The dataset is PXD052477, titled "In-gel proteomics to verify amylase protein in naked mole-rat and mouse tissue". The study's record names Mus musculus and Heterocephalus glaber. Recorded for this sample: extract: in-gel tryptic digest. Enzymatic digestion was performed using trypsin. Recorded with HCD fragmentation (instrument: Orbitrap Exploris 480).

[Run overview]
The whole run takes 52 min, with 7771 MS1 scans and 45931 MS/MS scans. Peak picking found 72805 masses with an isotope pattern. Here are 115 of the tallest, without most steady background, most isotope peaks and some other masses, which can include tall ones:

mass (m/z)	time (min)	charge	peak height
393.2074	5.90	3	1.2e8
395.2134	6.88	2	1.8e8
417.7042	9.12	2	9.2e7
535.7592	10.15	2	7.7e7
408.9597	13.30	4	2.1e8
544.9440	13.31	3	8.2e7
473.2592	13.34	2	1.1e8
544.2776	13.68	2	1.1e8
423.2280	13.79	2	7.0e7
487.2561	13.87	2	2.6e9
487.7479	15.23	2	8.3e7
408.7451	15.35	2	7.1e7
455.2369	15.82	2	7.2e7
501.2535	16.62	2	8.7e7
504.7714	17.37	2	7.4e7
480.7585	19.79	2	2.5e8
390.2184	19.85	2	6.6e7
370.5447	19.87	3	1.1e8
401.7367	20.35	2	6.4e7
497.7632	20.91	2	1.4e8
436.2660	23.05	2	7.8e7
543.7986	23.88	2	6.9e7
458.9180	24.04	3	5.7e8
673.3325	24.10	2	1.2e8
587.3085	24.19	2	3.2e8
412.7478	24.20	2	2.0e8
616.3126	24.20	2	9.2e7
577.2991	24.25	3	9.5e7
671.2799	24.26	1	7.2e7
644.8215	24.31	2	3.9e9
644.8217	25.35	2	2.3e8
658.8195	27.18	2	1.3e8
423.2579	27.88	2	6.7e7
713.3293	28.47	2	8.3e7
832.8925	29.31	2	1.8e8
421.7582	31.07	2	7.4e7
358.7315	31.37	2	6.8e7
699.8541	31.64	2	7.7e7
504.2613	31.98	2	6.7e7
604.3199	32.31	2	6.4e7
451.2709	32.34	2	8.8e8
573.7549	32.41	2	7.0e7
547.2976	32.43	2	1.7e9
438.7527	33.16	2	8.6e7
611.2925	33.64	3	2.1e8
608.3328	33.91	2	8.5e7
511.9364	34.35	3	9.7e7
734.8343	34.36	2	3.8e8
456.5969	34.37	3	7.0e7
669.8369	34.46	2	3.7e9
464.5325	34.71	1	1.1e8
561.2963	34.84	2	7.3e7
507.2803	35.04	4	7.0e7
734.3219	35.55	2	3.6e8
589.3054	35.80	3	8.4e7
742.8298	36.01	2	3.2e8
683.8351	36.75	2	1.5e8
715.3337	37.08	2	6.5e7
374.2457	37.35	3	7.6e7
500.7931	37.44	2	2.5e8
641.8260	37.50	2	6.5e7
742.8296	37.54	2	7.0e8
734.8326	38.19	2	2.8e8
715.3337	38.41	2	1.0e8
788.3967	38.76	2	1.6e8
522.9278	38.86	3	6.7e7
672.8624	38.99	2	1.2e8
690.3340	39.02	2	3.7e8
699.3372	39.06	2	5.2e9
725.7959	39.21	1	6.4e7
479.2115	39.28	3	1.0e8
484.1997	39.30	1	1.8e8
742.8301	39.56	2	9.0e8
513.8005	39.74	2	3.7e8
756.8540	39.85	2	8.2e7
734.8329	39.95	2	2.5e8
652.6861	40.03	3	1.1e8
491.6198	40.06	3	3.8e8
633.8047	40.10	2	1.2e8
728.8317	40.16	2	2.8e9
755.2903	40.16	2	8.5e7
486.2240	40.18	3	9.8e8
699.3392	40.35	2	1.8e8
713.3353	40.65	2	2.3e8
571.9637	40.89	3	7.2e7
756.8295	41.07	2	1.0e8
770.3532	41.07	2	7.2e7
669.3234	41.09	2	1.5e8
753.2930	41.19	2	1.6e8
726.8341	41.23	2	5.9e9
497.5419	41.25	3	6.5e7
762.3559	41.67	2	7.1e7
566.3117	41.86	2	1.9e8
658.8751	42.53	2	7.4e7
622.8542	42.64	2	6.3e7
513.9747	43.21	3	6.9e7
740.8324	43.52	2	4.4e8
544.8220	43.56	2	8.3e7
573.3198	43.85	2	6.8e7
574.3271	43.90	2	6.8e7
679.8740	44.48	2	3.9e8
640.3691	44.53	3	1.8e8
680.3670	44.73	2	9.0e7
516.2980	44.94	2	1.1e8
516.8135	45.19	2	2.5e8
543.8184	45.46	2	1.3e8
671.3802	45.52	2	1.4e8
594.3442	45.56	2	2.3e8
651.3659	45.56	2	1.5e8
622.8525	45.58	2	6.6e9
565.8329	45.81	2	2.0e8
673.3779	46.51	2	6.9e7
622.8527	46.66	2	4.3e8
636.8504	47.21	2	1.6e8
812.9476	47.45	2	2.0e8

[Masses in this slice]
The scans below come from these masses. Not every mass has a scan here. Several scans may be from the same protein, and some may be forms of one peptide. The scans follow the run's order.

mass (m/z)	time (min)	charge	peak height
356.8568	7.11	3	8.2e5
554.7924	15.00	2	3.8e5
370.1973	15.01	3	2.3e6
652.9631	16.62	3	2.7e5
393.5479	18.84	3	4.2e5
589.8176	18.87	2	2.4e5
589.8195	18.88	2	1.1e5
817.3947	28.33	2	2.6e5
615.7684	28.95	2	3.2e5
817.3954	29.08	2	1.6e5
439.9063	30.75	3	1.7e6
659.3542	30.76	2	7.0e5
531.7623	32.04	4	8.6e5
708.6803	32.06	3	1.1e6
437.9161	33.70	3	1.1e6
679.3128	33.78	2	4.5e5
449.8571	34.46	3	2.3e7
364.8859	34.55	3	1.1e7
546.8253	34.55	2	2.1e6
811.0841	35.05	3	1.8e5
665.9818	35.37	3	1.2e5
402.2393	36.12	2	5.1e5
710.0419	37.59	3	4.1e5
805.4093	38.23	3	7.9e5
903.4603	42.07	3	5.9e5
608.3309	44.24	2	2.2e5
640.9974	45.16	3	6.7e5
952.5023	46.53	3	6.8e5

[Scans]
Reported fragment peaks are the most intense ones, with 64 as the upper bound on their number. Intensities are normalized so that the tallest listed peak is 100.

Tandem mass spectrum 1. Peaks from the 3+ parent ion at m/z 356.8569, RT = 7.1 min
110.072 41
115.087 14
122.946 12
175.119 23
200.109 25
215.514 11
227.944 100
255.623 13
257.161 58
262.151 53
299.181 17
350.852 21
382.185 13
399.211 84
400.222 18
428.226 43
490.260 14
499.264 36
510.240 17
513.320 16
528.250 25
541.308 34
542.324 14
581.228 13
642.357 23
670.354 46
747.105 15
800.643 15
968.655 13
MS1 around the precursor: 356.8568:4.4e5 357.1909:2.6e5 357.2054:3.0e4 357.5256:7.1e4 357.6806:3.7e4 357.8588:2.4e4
Sequence: AARELEHSR
Confidence: 0.99
Annotated peaks:
immonium H 110.072
a2 115.087
y1 175.119
y3++ 200.109
y4-H2O++ 255.623
y2 262.151
b3 299.181
precursor-H2O+++ 350.852
y3-NH3 382.185
y3 399.211
b4 428.226
y8-H2O++ 490.260
y8++ 499.264
y4-H2O 510.240
y4 528.250
b5 541.308
a6 642.357
b6 670.354

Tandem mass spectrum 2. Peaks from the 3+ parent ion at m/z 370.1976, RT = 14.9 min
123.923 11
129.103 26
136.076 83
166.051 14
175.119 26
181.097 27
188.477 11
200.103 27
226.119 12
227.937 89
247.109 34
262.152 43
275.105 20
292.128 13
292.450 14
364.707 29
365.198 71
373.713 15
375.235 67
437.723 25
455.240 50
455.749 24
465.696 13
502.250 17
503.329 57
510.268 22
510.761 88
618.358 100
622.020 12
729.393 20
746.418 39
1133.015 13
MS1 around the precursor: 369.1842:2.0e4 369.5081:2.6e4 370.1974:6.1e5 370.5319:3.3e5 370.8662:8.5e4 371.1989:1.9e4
Sequence: AQYQDKLSR
Confidence: 0.99
Annotated peaks:
immonium Y 136.076
y1 175.119
b2 200.103
y2 262.152
internal QY 292.128
y6-H2O++ 364.707
y6-NH3++ 365.198
y6++ 373.713
y3 375.235
y7++ 455.240
y4 503.329
y8-H2O++ 510.268
y8-NH3++ 510.761
y5 618.358
y6-NH3 729.393
y6 746.418

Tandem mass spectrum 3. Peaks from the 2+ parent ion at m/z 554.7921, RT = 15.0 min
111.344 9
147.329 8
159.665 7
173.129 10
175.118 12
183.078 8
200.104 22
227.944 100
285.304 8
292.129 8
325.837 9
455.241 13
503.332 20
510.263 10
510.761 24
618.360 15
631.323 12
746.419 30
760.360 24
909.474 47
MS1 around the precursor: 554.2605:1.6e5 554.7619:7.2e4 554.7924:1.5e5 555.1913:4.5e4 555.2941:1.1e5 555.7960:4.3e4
The same neutral mass as scan 2, in a different charge state and at about the same time. The peaks in common include that scan's b2, y1, y4, y5, y6 and y7++.
Sequence: AQYQDKLSR
Confidence: 0.99
Annotated peaks:
y1 175.118
b2-NH3 183.078
b2 200.104
internal QY 292.129
y7++ 455.241
y4 503.332
y8-NH3++ 510.761
y5 618.360
y6 746.419
y7 909.474

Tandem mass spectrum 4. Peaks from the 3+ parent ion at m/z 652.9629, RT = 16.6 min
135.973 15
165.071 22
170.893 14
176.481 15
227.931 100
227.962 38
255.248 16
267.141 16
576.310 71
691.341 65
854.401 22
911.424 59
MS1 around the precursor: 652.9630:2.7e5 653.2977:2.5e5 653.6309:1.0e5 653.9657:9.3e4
Sequence: M[+15.9949]QEQKQQEGYDGGSSLR
Confidence: 0.90
Annotated peaks:
y6 576.310
y7 691.341
y8 854.401
y9 911.424

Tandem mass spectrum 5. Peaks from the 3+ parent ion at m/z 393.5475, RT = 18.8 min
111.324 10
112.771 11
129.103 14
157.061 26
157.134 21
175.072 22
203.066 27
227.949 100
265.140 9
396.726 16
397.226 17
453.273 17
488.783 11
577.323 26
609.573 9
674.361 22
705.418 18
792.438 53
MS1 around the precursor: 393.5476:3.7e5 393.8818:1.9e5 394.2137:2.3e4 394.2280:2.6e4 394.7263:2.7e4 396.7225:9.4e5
Sequence: SDAISKSELTK
Confidence: 0.99
Annotated peaks:
y1-H2O 129.103
a2 175.072
b2 203.066
y7++ 396.726
y7++ isotope 397.226
y8++ 453.273
y9++ 488.783
y5 577.323
y6 705.418
y7 792.438

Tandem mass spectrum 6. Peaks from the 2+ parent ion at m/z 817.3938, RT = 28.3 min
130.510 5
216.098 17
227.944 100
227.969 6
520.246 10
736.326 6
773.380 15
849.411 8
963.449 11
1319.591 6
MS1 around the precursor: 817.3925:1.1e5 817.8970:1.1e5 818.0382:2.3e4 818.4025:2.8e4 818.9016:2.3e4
Sequence: SQVENINLTN[+0.9840]GNSSR
Confidence: 0.85
Could also be: other [0.15]
Annotated peaks:
b2 216.098
y5 520.246
y7 736.326
y8 849.411
y9 963.449

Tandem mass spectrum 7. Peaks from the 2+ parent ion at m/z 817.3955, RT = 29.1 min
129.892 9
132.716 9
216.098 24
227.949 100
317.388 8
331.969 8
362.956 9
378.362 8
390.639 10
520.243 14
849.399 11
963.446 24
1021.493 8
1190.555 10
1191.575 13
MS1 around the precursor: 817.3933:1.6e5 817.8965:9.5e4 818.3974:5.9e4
Same precursor as scan 6. Recurring here: scan 6's b2, y5, y8 and y9.
Sequence: SQVENINLTN[+0.9840]GNSSR
Confidence: 0.85
Could also be: other [0.15]
Annotated peaks:
b2 216.098
y5 520.243
y8 849.399
y9 963.446
y11 1190.555

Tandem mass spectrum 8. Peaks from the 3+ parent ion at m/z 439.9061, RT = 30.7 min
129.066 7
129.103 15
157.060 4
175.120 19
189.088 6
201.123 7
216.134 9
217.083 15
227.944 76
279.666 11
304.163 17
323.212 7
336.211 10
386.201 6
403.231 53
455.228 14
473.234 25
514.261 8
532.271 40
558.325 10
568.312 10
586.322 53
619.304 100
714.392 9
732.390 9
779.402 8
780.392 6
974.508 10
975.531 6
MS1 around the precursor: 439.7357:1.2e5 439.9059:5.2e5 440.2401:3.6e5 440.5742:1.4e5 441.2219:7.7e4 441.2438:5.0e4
Sequence: GASKEILSEVER
Confidence: 0.99
Annotated peaks:
b2 129.066
y1 175.120
internal SE-CO 189.088
internal LS 201.123
internal SK 216.134
internal SE 217.083
y2 304.163
y3-NH3 386.201
y3 403.231
b5-H2O 455.228
b5 473.234
y4-H2O 514.261
y4 532.271
a6 558.325
b6-H2O 568.312
b6 586.322
y5 619.304
y6 732.390
y8 974.508

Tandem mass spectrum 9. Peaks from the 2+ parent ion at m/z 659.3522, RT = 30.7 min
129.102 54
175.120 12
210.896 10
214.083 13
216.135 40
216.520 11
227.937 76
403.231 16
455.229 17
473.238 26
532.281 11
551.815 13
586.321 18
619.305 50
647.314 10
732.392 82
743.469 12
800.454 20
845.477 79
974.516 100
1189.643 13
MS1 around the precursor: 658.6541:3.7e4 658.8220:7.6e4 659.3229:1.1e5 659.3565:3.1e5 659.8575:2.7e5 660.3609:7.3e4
Same neutral mass as scan 8, at another charge and at about the same time. Recurring here: scan 8's b5, b6, y1, y3, y4, y5, y6 and y8.
Sequence: GASKEILSEVER
Confidence: 0.90
Annotated peaks:
y1 175.120
internal SK 216.135
y3 403.231
b5-H2O 455.229
b5 473.238
y4 532.281
y9++ 551.815
b6 586.321
y5 619.305
y6 732.392
y7 845.477
y8 974.516
y10 1189.643

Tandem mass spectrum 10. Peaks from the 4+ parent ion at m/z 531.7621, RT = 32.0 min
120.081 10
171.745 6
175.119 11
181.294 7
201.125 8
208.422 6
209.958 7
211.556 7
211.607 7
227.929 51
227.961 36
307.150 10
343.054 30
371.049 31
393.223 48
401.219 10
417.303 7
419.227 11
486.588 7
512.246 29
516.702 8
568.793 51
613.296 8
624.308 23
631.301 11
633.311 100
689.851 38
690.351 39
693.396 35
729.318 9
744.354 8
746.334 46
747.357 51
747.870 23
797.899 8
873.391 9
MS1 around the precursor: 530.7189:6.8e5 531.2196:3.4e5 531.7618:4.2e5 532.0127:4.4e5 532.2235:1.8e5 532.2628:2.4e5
Sequence: KGESQTDIEITREEDFAR
Confidence: 0.90
Annotated peaks:
immonium F 120.081
y1 175.119
b6-H2O++ 307.150
y3 393.223
y8++ 512.246
y9++ 568.793
b6-H2O 613.296
y10-H2O++ 624.308
b6 631.301
y10++ 633.311
y11++ 689.851
y11++ isotope 690.351
b7-NH3 729.318
b7 746.334
y12++ 747.357
y13++ 797.899

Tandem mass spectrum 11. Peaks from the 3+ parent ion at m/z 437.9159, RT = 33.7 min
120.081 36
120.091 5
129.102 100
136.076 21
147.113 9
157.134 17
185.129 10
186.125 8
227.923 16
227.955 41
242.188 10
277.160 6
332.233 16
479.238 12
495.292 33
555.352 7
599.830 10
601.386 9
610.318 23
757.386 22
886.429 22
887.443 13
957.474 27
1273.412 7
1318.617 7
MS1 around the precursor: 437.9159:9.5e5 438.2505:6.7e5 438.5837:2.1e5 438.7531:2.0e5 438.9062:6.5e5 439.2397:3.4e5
Sequence: LKLAEFDYGKK
Confidence: 0.99
Annotated peaks:
immonium F 120.081
y1-H2O 129.102
immonium Y 136.076
y1 147.113
internal LA-CO 157.134
internal LA 185.129
internal GK 186.125
b2 242.188
y3 332.233
y8++ 479.238
y4 495.292
b5 555.352
y10++ 599.830
y5 610.318
y6 757.386
y7 886.429
y8 957.474

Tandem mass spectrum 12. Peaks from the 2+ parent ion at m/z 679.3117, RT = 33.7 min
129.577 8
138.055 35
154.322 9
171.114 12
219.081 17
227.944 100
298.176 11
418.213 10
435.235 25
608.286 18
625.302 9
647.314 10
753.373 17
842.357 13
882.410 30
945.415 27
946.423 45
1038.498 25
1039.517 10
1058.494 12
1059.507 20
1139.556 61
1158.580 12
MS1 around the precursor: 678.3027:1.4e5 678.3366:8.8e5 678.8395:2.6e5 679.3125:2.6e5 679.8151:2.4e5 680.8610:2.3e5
Sequence: AM[+15.9949]TGVEQW[+3.9949]PYR
Confidence: 0.90
Annotated peaks:
b2 219.081
y3-NH3 418.213
y3 435.235
y4-NH3 608.286
y4 625.302
precursor-CH4SO++ 647.314
y5 753.373
y6 882.410
y8 1038.498
y9 1139.556

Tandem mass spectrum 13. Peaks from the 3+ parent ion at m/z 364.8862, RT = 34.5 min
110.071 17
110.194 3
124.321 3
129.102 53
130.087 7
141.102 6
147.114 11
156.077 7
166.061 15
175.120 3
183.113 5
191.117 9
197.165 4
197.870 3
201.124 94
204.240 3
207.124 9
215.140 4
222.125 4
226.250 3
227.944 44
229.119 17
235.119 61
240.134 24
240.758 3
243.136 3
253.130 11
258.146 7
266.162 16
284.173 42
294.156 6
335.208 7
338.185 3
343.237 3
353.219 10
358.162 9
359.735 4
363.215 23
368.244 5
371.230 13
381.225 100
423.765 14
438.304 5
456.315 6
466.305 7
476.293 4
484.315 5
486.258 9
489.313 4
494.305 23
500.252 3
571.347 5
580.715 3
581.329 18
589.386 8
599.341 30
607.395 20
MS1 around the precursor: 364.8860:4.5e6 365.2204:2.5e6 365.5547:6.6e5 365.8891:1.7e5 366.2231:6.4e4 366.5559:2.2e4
Sequence: DLEKLLPHK
Confidence: 0.99
Annotated peaks:
immonium H 110.071
y1-H2O 129.102
y1-NH3 130.087
y1 147.114
y3++ 191.117
a2 201.124
internal LE-CO 215.140
b2 229.119
b4-NH3++ 235.119
internal EK-H2O 240.134
internal LE 243.136
internal EK 258.146
y2-H2O 266.162
y2 284.173
internal LEK-H2O 353.219
b3 358.162
y6-NH3++ 359.735
y3-H2O 363.215
internal LEK 371.230
y3 381.225
y7-H2O++ 423.765
internal LEKL 484.315
b4 486.258
y8++ 489.313
y4 494.305
a5 571.347
b5-H2O 581.329
b5 599.341
y5 607.395

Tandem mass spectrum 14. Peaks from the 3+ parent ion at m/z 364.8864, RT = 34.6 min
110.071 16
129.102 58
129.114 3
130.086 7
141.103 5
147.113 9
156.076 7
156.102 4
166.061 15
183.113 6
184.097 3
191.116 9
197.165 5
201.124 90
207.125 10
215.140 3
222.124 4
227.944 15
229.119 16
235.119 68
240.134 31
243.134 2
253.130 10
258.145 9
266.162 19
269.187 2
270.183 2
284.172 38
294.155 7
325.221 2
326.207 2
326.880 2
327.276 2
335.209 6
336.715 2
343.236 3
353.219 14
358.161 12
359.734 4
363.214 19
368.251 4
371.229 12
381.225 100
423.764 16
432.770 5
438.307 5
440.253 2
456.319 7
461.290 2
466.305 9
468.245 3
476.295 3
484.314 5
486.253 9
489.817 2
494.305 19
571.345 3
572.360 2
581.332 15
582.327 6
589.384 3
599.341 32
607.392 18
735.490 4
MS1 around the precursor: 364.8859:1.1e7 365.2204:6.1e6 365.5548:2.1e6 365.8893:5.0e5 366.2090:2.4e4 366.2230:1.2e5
The same precursor as scan 13 and at about the same time. The peaks in common include that scan's b4, b5, y1, y2, y3, y3++, y4 and y5.
Sequence: DLEKLLPHK
Confidence: 0.99
Annotated peaks:
immonium H 110.071
y1-H2O 129.102
y1-NH3 130.086
y1 147.113
y3++ 191.116
a2 201.124
internal LE-CO 215.140
b2 229.119
b4-NH3++ 235.119
internal EK-H2O 240.134
internal LE 243.134
internal EK 258.145
y2-H2O 266.162
y2 284.172
internal LEK-H2O 353.219
b3 358.161
y6-NH3++ 359.734
y3-H2O 363.214
y6++ 368.251
internal LEK 371.229
y3 381.225
y7-H2O++ 423.764
y7++ 432.770
internal LLPH 461.290
b4-H2O 468.245
y4-H2O 476.295
internal LEKL 484.314
b4 486.253
y4 494.305
a5 571.345
b5-H2O 581.332
b5 599.341
y5 607.392
y6 735.490

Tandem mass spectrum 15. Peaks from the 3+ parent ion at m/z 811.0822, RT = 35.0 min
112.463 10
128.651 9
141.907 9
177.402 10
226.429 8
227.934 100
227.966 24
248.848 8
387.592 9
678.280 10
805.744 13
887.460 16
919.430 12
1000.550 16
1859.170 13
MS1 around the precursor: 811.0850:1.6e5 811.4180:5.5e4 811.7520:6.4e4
Sequence: QRYDDQLKQQQLLNEENLR
Confidence: 0.60
Could also be: other [0.40]
Annotated peaks:
b5 678.280
y7 887.460
b7 919.430
y8 1000.550

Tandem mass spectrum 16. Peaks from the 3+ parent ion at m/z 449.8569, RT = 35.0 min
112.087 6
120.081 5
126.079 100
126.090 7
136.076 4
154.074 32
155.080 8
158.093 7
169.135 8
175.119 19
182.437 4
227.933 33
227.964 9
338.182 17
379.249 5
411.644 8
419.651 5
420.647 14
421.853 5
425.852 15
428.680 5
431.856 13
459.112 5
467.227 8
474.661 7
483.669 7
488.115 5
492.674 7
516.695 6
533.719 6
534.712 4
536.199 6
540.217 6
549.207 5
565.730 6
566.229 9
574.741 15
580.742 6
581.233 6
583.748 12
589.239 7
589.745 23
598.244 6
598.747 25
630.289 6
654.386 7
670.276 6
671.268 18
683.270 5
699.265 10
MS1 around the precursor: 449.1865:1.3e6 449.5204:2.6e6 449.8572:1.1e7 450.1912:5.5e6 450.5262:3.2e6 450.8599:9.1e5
Sequence: unknown

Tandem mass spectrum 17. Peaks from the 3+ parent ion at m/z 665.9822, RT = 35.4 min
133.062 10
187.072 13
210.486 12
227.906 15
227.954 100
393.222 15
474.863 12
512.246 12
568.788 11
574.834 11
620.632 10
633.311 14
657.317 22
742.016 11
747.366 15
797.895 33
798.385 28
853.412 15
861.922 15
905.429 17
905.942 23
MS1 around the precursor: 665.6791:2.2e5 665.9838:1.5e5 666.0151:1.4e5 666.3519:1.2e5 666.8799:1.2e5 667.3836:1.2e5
Compared with scan 10, the neutral mass is about 128.09 Da lighter. The peaks in common include scan 10's y3, y8++, y9++, y10++, y12++ and y13++.
Sequence: GESQTDIEITREEDFAR
Confidence: 0.99
Annotated peaks:
b2 187.072
y3 393.222
y8++ 512.246
y9++ 568.788
y10++ 633.311
y12++ 747.366
y13++ 797.895
y14-NH3++ 853.412
y14++ 861.922
y15++ 905.429

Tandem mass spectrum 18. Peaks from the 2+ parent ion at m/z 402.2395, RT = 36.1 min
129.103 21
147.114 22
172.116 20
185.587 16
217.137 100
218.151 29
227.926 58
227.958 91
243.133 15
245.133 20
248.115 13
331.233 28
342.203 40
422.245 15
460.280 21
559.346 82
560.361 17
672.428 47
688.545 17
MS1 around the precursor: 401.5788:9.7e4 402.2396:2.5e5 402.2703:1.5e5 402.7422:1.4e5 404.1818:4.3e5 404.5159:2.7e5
Sequence: MLVELAK
Confidence: 0.99
Annotated peaks:
y1-H2O 129.103
y1 147.114
a2 217.137
y2 218.151
internal EL 243.133
b2 245.133
y3 331.233
internal LVE 342.203
y4 460.280
y5 559.346
y6 672.428

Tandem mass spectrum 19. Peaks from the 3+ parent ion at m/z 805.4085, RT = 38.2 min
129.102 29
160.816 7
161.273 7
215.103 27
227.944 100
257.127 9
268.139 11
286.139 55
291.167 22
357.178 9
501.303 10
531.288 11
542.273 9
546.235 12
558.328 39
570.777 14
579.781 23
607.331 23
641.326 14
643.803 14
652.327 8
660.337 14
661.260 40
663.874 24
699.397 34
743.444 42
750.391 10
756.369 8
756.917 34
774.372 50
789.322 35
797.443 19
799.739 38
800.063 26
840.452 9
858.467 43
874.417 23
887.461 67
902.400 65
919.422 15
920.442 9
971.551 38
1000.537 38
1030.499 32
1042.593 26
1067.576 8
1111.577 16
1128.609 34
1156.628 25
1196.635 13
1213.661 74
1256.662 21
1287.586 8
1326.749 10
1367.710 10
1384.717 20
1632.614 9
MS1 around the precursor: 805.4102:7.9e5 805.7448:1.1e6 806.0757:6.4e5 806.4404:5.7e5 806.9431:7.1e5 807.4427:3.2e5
Sequence: [-17.0265]-QRYDDQLKQQQLLNEENLR
Confidence: 0.99
Annotated peaks:
internal QQ 257.127
b2 268.139
internal DQL 357.178
y4 531.288
b4 546.235
b9-H2O++ 570.777
b9++ 579.781
b10++ 643.803
y5 660.337
b5 661.260
y6-H2O 756.369
y12++ 756.917
y6 774.372
b6 789.322
precursor-NH3+++ 799.739
y7 887.461
b7 902.400
y8 1000.537
b8 1030.499
y9-NH3 1111.577
y9 1128.609
y10 1256.662
y11-NH3 1367.710
y11 1384.717

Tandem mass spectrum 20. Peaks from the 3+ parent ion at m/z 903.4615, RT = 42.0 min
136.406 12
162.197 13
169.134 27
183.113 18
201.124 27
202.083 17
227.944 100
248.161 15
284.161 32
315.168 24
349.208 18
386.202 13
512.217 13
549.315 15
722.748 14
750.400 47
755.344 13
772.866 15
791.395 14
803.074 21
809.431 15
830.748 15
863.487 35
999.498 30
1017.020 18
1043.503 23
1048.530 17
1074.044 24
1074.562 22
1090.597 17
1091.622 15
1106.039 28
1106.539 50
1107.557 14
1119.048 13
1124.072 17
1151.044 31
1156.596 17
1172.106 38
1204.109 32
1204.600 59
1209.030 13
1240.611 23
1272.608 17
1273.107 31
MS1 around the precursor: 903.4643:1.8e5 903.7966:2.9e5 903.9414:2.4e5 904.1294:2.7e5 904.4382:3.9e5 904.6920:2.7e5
Sequence: ISTPVDVNNRDM[+15.9949]M[+15.9949]LNIINSSITTK
Confidence: 0.90
Annotated peaks:
b2-H2O 183.113
b2 201.124
y2 248.161
b3-H2O 284.161
internal INS 315.168
y3 349.208
y5 549.315
y7 750.400
y21+++ 803.074
y8 863.487
y18++ 1048.530
y19-CH4SO++ 1074.044
y10 1090.597
y19++ 1106.039
y19++ isotope 1106.539
y21-CH4SO++ 1172.106
y21++ 1204.109
y21++ isotope 1204.600
b23-H2O++ 1272.608
b23-NH3++ 1273.107

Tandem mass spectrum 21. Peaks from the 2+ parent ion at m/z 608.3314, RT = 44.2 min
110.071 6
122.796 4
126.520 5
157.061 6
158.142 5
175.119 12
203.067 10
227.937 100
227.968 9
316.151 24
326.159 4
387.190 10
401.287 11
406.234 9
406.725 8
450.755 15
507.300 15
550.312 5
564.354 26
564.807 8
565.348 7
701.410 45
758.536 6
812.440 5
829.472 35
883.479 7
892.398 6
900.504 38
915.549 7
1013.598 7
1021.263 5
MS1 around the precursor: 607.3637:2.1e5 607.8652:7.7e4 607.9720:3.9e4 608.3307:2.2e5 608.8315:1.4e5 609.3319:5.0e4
Sequence: SDLAQHYLLR
Confidence: 0.99
Annotated peaks:
immonium H 110.071
y1 175.119
b2 203.067
b3 316.151
b4 387.190
y3 401.287
y6-NH3++ 406.725
y7++ 450.755
y8++ 507.300
y4 564.354
y9++ 564.807
y5 701.410
y6-NH3 812.440
y6 829.472
y7-NH3 883.479
y7 900.504
y8 1013.598

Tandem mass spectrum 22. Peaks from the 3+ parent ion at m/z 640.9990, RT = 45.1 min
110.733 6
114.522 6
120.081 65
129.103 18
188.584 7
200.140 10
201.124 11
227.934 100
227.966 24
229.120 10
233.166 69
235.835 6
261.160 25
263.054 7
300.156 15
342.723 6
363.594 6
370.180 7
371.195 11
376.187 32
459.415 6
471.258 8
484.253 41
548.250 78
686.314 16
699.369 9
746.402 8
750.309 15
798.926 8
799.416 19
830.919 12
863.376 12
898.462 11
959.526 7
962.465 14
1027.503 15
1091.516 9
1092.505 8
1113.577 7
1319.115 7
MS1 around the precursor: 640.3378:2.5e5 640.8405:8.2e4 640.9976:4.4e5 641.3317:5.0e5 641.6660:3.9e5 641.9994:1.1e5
Sequence: FIDIAAAKEVLSDPEM[+15.9949]R
Confidence: 0.90
Annotated peaks:
immonium F 120.081
internal AK 200.140
internal LS 201.124
internal ID 229.120
a2 233.166
b2 261.160
internal DIA 300.156
internal DIAA 371.195
b3 376.187
b4-H2O 471.258
y4-CH4SO 484.253
y4 548.250
y6-CH4SO 686.314
y6 750.309
y15++ 830.919
y8-CH4SO 898.462
b9 959.526
y8 962.465
y9-CH4SO 1027.503
y9 1091.516

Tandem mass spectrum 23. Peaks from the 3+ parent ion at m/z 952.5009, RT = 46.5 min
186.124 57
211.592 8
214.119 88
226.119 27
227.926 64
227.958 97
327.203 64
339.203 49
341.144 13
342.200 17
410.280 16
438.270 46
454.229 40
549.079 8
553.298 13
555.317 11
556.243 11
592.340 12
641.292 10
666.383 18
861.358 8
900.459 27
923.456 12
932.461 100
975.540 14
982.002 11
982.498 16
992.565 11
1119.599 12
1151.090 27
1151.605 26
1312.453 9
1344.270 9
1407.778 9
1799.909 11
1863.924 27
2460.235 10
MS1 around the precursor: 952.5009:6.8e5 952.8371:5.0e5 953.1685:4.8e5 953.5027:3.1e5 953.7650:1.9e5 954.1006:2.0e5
Sequence: NVLLDPQLVPGGGASEM[+15.9949]SVAQALTEKSK
Confidence: 0.90
Annotated peaks:
a2 186.124
b2 214.119
internal PQ 226.119
b3 327.203
internal PQL 339.203
internal DPQ 341.144
internal LLD 342.200
internal PQLV 438.270
internal LDPQ 454.229
b5 555.317
y5 592.340
y19-CH4SO++ 900.459
y19-H2O++ 923.456
y19++ 932.461
y9 975.540
y20++ 982.002
y20++ isotope 982.498
b9 992.565
y23++ 1151.090
y19-CH4SO 1799.909
y19 1863.924

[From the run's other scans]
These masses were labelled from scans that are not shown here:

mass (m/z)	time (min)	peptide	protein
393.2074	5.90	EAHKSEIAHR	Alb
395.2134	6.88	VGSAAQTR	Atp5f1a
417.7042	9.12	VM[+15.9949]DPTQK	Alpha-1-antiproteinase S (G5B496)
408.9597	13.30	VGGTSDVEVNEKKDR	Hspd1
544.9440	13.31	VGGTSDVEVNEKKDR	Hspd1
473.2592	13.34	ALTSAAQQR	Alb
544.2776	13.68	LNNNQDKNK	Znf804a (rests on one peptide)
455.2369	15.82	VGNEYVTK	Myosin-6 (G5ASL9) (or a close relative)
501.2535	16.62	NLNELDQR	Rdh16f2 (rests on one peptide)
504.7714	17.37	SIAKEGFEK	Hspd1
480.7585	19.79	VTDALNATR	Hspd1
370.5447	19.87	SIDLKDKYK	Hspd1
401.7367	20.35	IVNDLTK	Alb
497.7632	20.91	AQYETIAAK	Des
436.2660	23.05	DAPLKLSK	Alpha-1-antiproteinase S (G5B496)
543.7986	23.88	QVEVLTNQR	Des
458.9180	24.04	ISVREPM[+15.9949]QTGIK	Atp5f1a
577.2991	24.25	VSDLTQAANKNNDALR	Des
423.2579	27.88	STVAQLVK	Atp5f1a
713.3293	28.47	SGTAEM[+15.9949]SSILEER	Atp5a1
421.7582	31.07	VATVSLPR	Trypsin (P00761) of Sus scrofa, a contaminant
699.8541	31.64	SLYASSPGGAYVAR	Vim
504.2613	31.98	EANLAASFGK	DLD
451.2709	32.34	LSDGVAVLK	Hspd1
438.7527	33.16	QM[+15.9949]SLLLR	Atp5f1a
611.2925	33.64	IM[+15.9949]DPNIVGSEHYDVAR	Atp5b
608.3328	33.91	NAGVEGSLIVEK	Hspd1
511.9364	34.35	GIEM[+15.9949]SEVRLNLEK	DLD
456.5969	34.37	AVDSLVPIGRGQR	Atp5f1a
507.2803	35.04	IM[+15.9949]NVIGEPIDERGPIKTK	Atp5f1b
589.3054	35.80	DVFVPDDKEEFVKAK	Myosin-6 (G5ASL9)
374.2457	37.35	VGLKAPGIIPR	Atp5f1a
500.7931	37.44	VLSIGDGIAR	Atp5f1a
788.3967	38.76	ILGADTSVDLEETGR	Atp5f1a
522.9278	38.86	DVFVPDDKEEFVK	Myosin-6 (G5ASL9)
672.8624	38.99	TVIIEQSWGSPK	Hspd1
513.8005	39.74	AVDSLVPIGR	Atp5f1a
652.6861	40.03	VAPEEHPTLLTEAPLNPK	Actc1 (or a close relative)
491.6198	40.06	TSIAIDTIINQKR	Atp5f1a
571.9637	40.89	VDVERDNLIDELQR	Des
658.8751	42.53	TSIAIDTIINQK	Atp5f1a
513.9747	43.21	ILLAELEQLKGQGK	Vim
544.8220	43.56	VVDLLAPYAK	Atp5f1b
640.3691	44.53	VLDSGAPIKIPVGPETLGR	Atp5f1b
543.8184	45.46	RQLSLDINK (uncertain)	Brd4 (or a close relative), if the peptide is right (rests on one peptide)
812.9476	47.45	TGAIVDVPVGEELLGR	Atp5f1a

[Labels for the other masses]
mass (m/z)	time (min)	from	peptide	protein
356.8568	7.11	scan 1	AARELEHSR	ATPase family AAA domain-containing protein 3A (G5ATP4)
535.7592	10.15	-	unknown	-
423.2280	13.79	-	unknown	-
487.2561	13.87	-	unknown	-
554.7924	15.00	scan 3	AQYQDKLSR	ATPase family AAA domain-containing protein 3A (G5ATP4)
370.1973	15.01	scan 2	AQYQDKLSR	ATPase family AAA domain-containing protein 3A (G5ATP4)
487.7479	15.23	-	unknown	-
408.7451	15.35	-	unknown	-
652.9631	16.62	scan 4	M[+15.9949]QEQKQQEGYDGGSSLR	Leiomodin-2 (G5BZQ3)
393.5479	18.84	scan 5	SDAISKSELTK	Sept6
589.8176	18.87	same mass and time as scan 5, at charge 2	SDAISKSELTK	Sept6
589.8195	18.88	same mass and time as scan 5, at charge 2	SDAISKSELTK	Sept6
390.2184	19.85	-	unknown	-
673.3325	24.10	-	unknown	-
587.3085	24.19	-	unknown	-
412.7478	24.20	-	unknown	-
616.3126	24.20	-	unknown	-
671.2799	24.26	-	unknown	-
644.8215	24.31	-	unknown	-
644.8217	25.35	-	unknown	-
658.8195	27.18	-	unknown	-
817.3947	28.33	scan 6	SQVENINLTN[+0.9840]GNSSR	Leiomodin-2 (G5BZQ3)
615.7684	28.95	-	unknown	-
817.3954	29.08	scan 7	SQVENINLTN[+0.9840]GNSSR	Leiomodin-2 (G5BZQ3)
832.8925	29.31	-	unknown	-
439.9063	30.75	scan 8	GASKEILSEVER	CCT3
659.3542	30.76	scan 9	GASKEILSEVER	CCT3
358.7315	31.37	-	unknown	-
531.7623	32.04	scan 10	KGESQTDIEITREEDFAR	CCT3
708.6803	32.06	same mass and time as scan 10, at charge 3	KGESQTDIEITREEDFAR	CCT3
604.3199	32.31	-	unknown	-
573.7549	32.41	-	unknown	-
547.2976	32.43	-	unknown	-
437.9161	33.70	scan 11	LKLAEFDYGKK	ATPase family AAA domain-containing protein 3A (G5ATP4)
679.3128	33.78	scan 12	AM[+15.9949]TGVEQW[+3.9949]PYR	CCT3
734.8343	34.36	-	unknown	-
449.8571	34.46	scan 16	unknown	-
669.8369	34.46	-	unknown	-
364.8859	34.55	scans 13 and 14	DLEKLLPHK	Gpi (or a close relative)
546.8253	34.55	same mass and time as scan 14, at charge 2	DLEKLLPHK	Gpi (or a close relative)
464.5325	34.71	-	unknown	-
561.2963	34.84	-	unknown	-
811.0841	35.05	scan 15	QRYDDQLKQQQLLNEENLR (uncertain)	ATPase family AAA domain-containing protein 3A (G5ATP4), if the peptide is right
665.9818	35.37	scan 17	GESQTDIEITREEDFAR	CCT3
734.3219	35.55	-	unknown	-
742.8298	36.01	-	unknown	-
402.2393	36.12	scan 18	MLVELAK	Gpi
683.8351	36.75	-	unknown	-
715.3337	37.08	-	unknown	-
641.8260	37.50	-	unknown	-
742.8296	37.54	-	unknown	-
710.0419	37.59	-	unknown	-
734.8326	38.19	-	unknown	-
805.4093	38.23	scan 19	[-17.0265]-QRYDDQLKQQQLLNEENLR	ATPase family AAA domain-containing protein 3A (G5ATP4)
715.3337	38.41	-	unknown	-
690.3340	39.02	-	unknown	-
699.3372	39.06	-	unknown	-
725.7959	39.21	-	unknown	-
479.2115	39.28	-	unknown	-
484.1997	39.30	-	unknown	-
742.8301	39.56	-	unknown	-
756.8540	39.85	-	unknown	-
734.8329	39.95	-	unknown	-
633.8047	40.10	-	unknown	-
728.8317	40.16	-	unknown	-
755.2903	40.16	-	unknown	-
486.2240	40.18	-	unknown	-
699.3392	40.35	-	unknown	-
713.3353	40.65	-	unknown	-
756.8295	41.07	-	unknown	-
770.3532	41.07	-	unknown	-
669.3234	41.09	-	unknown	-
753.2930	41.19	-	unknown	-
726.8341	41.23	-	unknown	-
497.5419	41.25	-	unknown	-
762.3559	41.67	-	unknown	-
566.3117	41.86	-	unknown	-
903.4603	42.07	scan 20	ISTPVDVNNRDM[+15.9949]M[+15.9949]LNIINSSITTK	CCT3
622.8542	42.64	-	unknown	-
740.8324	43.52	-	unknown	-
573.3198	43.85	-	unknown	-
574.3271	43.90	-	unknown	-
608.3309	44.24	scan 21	SDLAQHYLLR	CCT3
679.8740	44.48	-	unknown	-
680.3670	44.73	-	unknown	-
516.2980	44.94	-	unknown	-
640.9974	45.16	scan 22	FIDIAAAKEVLSDPEM[+15.9949]R	Dnajc3
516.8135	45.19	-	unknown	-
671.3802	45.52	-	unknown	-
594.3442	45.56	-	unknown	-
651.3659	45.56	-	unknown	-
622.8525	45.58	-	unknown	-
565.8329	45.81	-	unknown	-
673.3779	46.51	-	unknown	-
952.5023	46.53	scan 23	NVLLDPQLVPGGGASEM[+15.9949]SVAQALTEKSK	CCT3
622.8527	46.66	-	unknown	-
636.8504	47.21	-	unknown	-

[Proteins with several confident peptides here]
- Scans 1, 2, 3, 11 and 19: 4 peptides of ATPase family AAA domain-containing protein 3A (GW7_21674, G5ATP4, Heterocephalus glaber). These scans cover residues 61-69, 130-157 and 565-575 of its 806 residues. Scan 15 may belong here too.
- Scans 4, 6 and 7: 2 peptides of Leiomodin-2 (GW7_10450, G5BZQ3, Heterocephalus glaber). These scans cover residues 172-186 and 364-380 of its 548 residues.
- Scans 8, 9, 10, 12, 17, 20, 21 and 23: 7 peptides of T-complex protein 1 subunit gamma (CCT3, A0A0P6JN46, Heterocephalus glaber). These scans cover residues 140-163, 249-266, 297-306, 378-389 and 400-438 of its 545 residues.
- Scans 13, 14 and 18: 2 peptides of Glucose-6-phosphate isomerase (Gpi, P06745, Mus musculus). These scans cover residues 67-73 and 458-466 of its 558 residues. 1 of the peptides could also come from a close relative.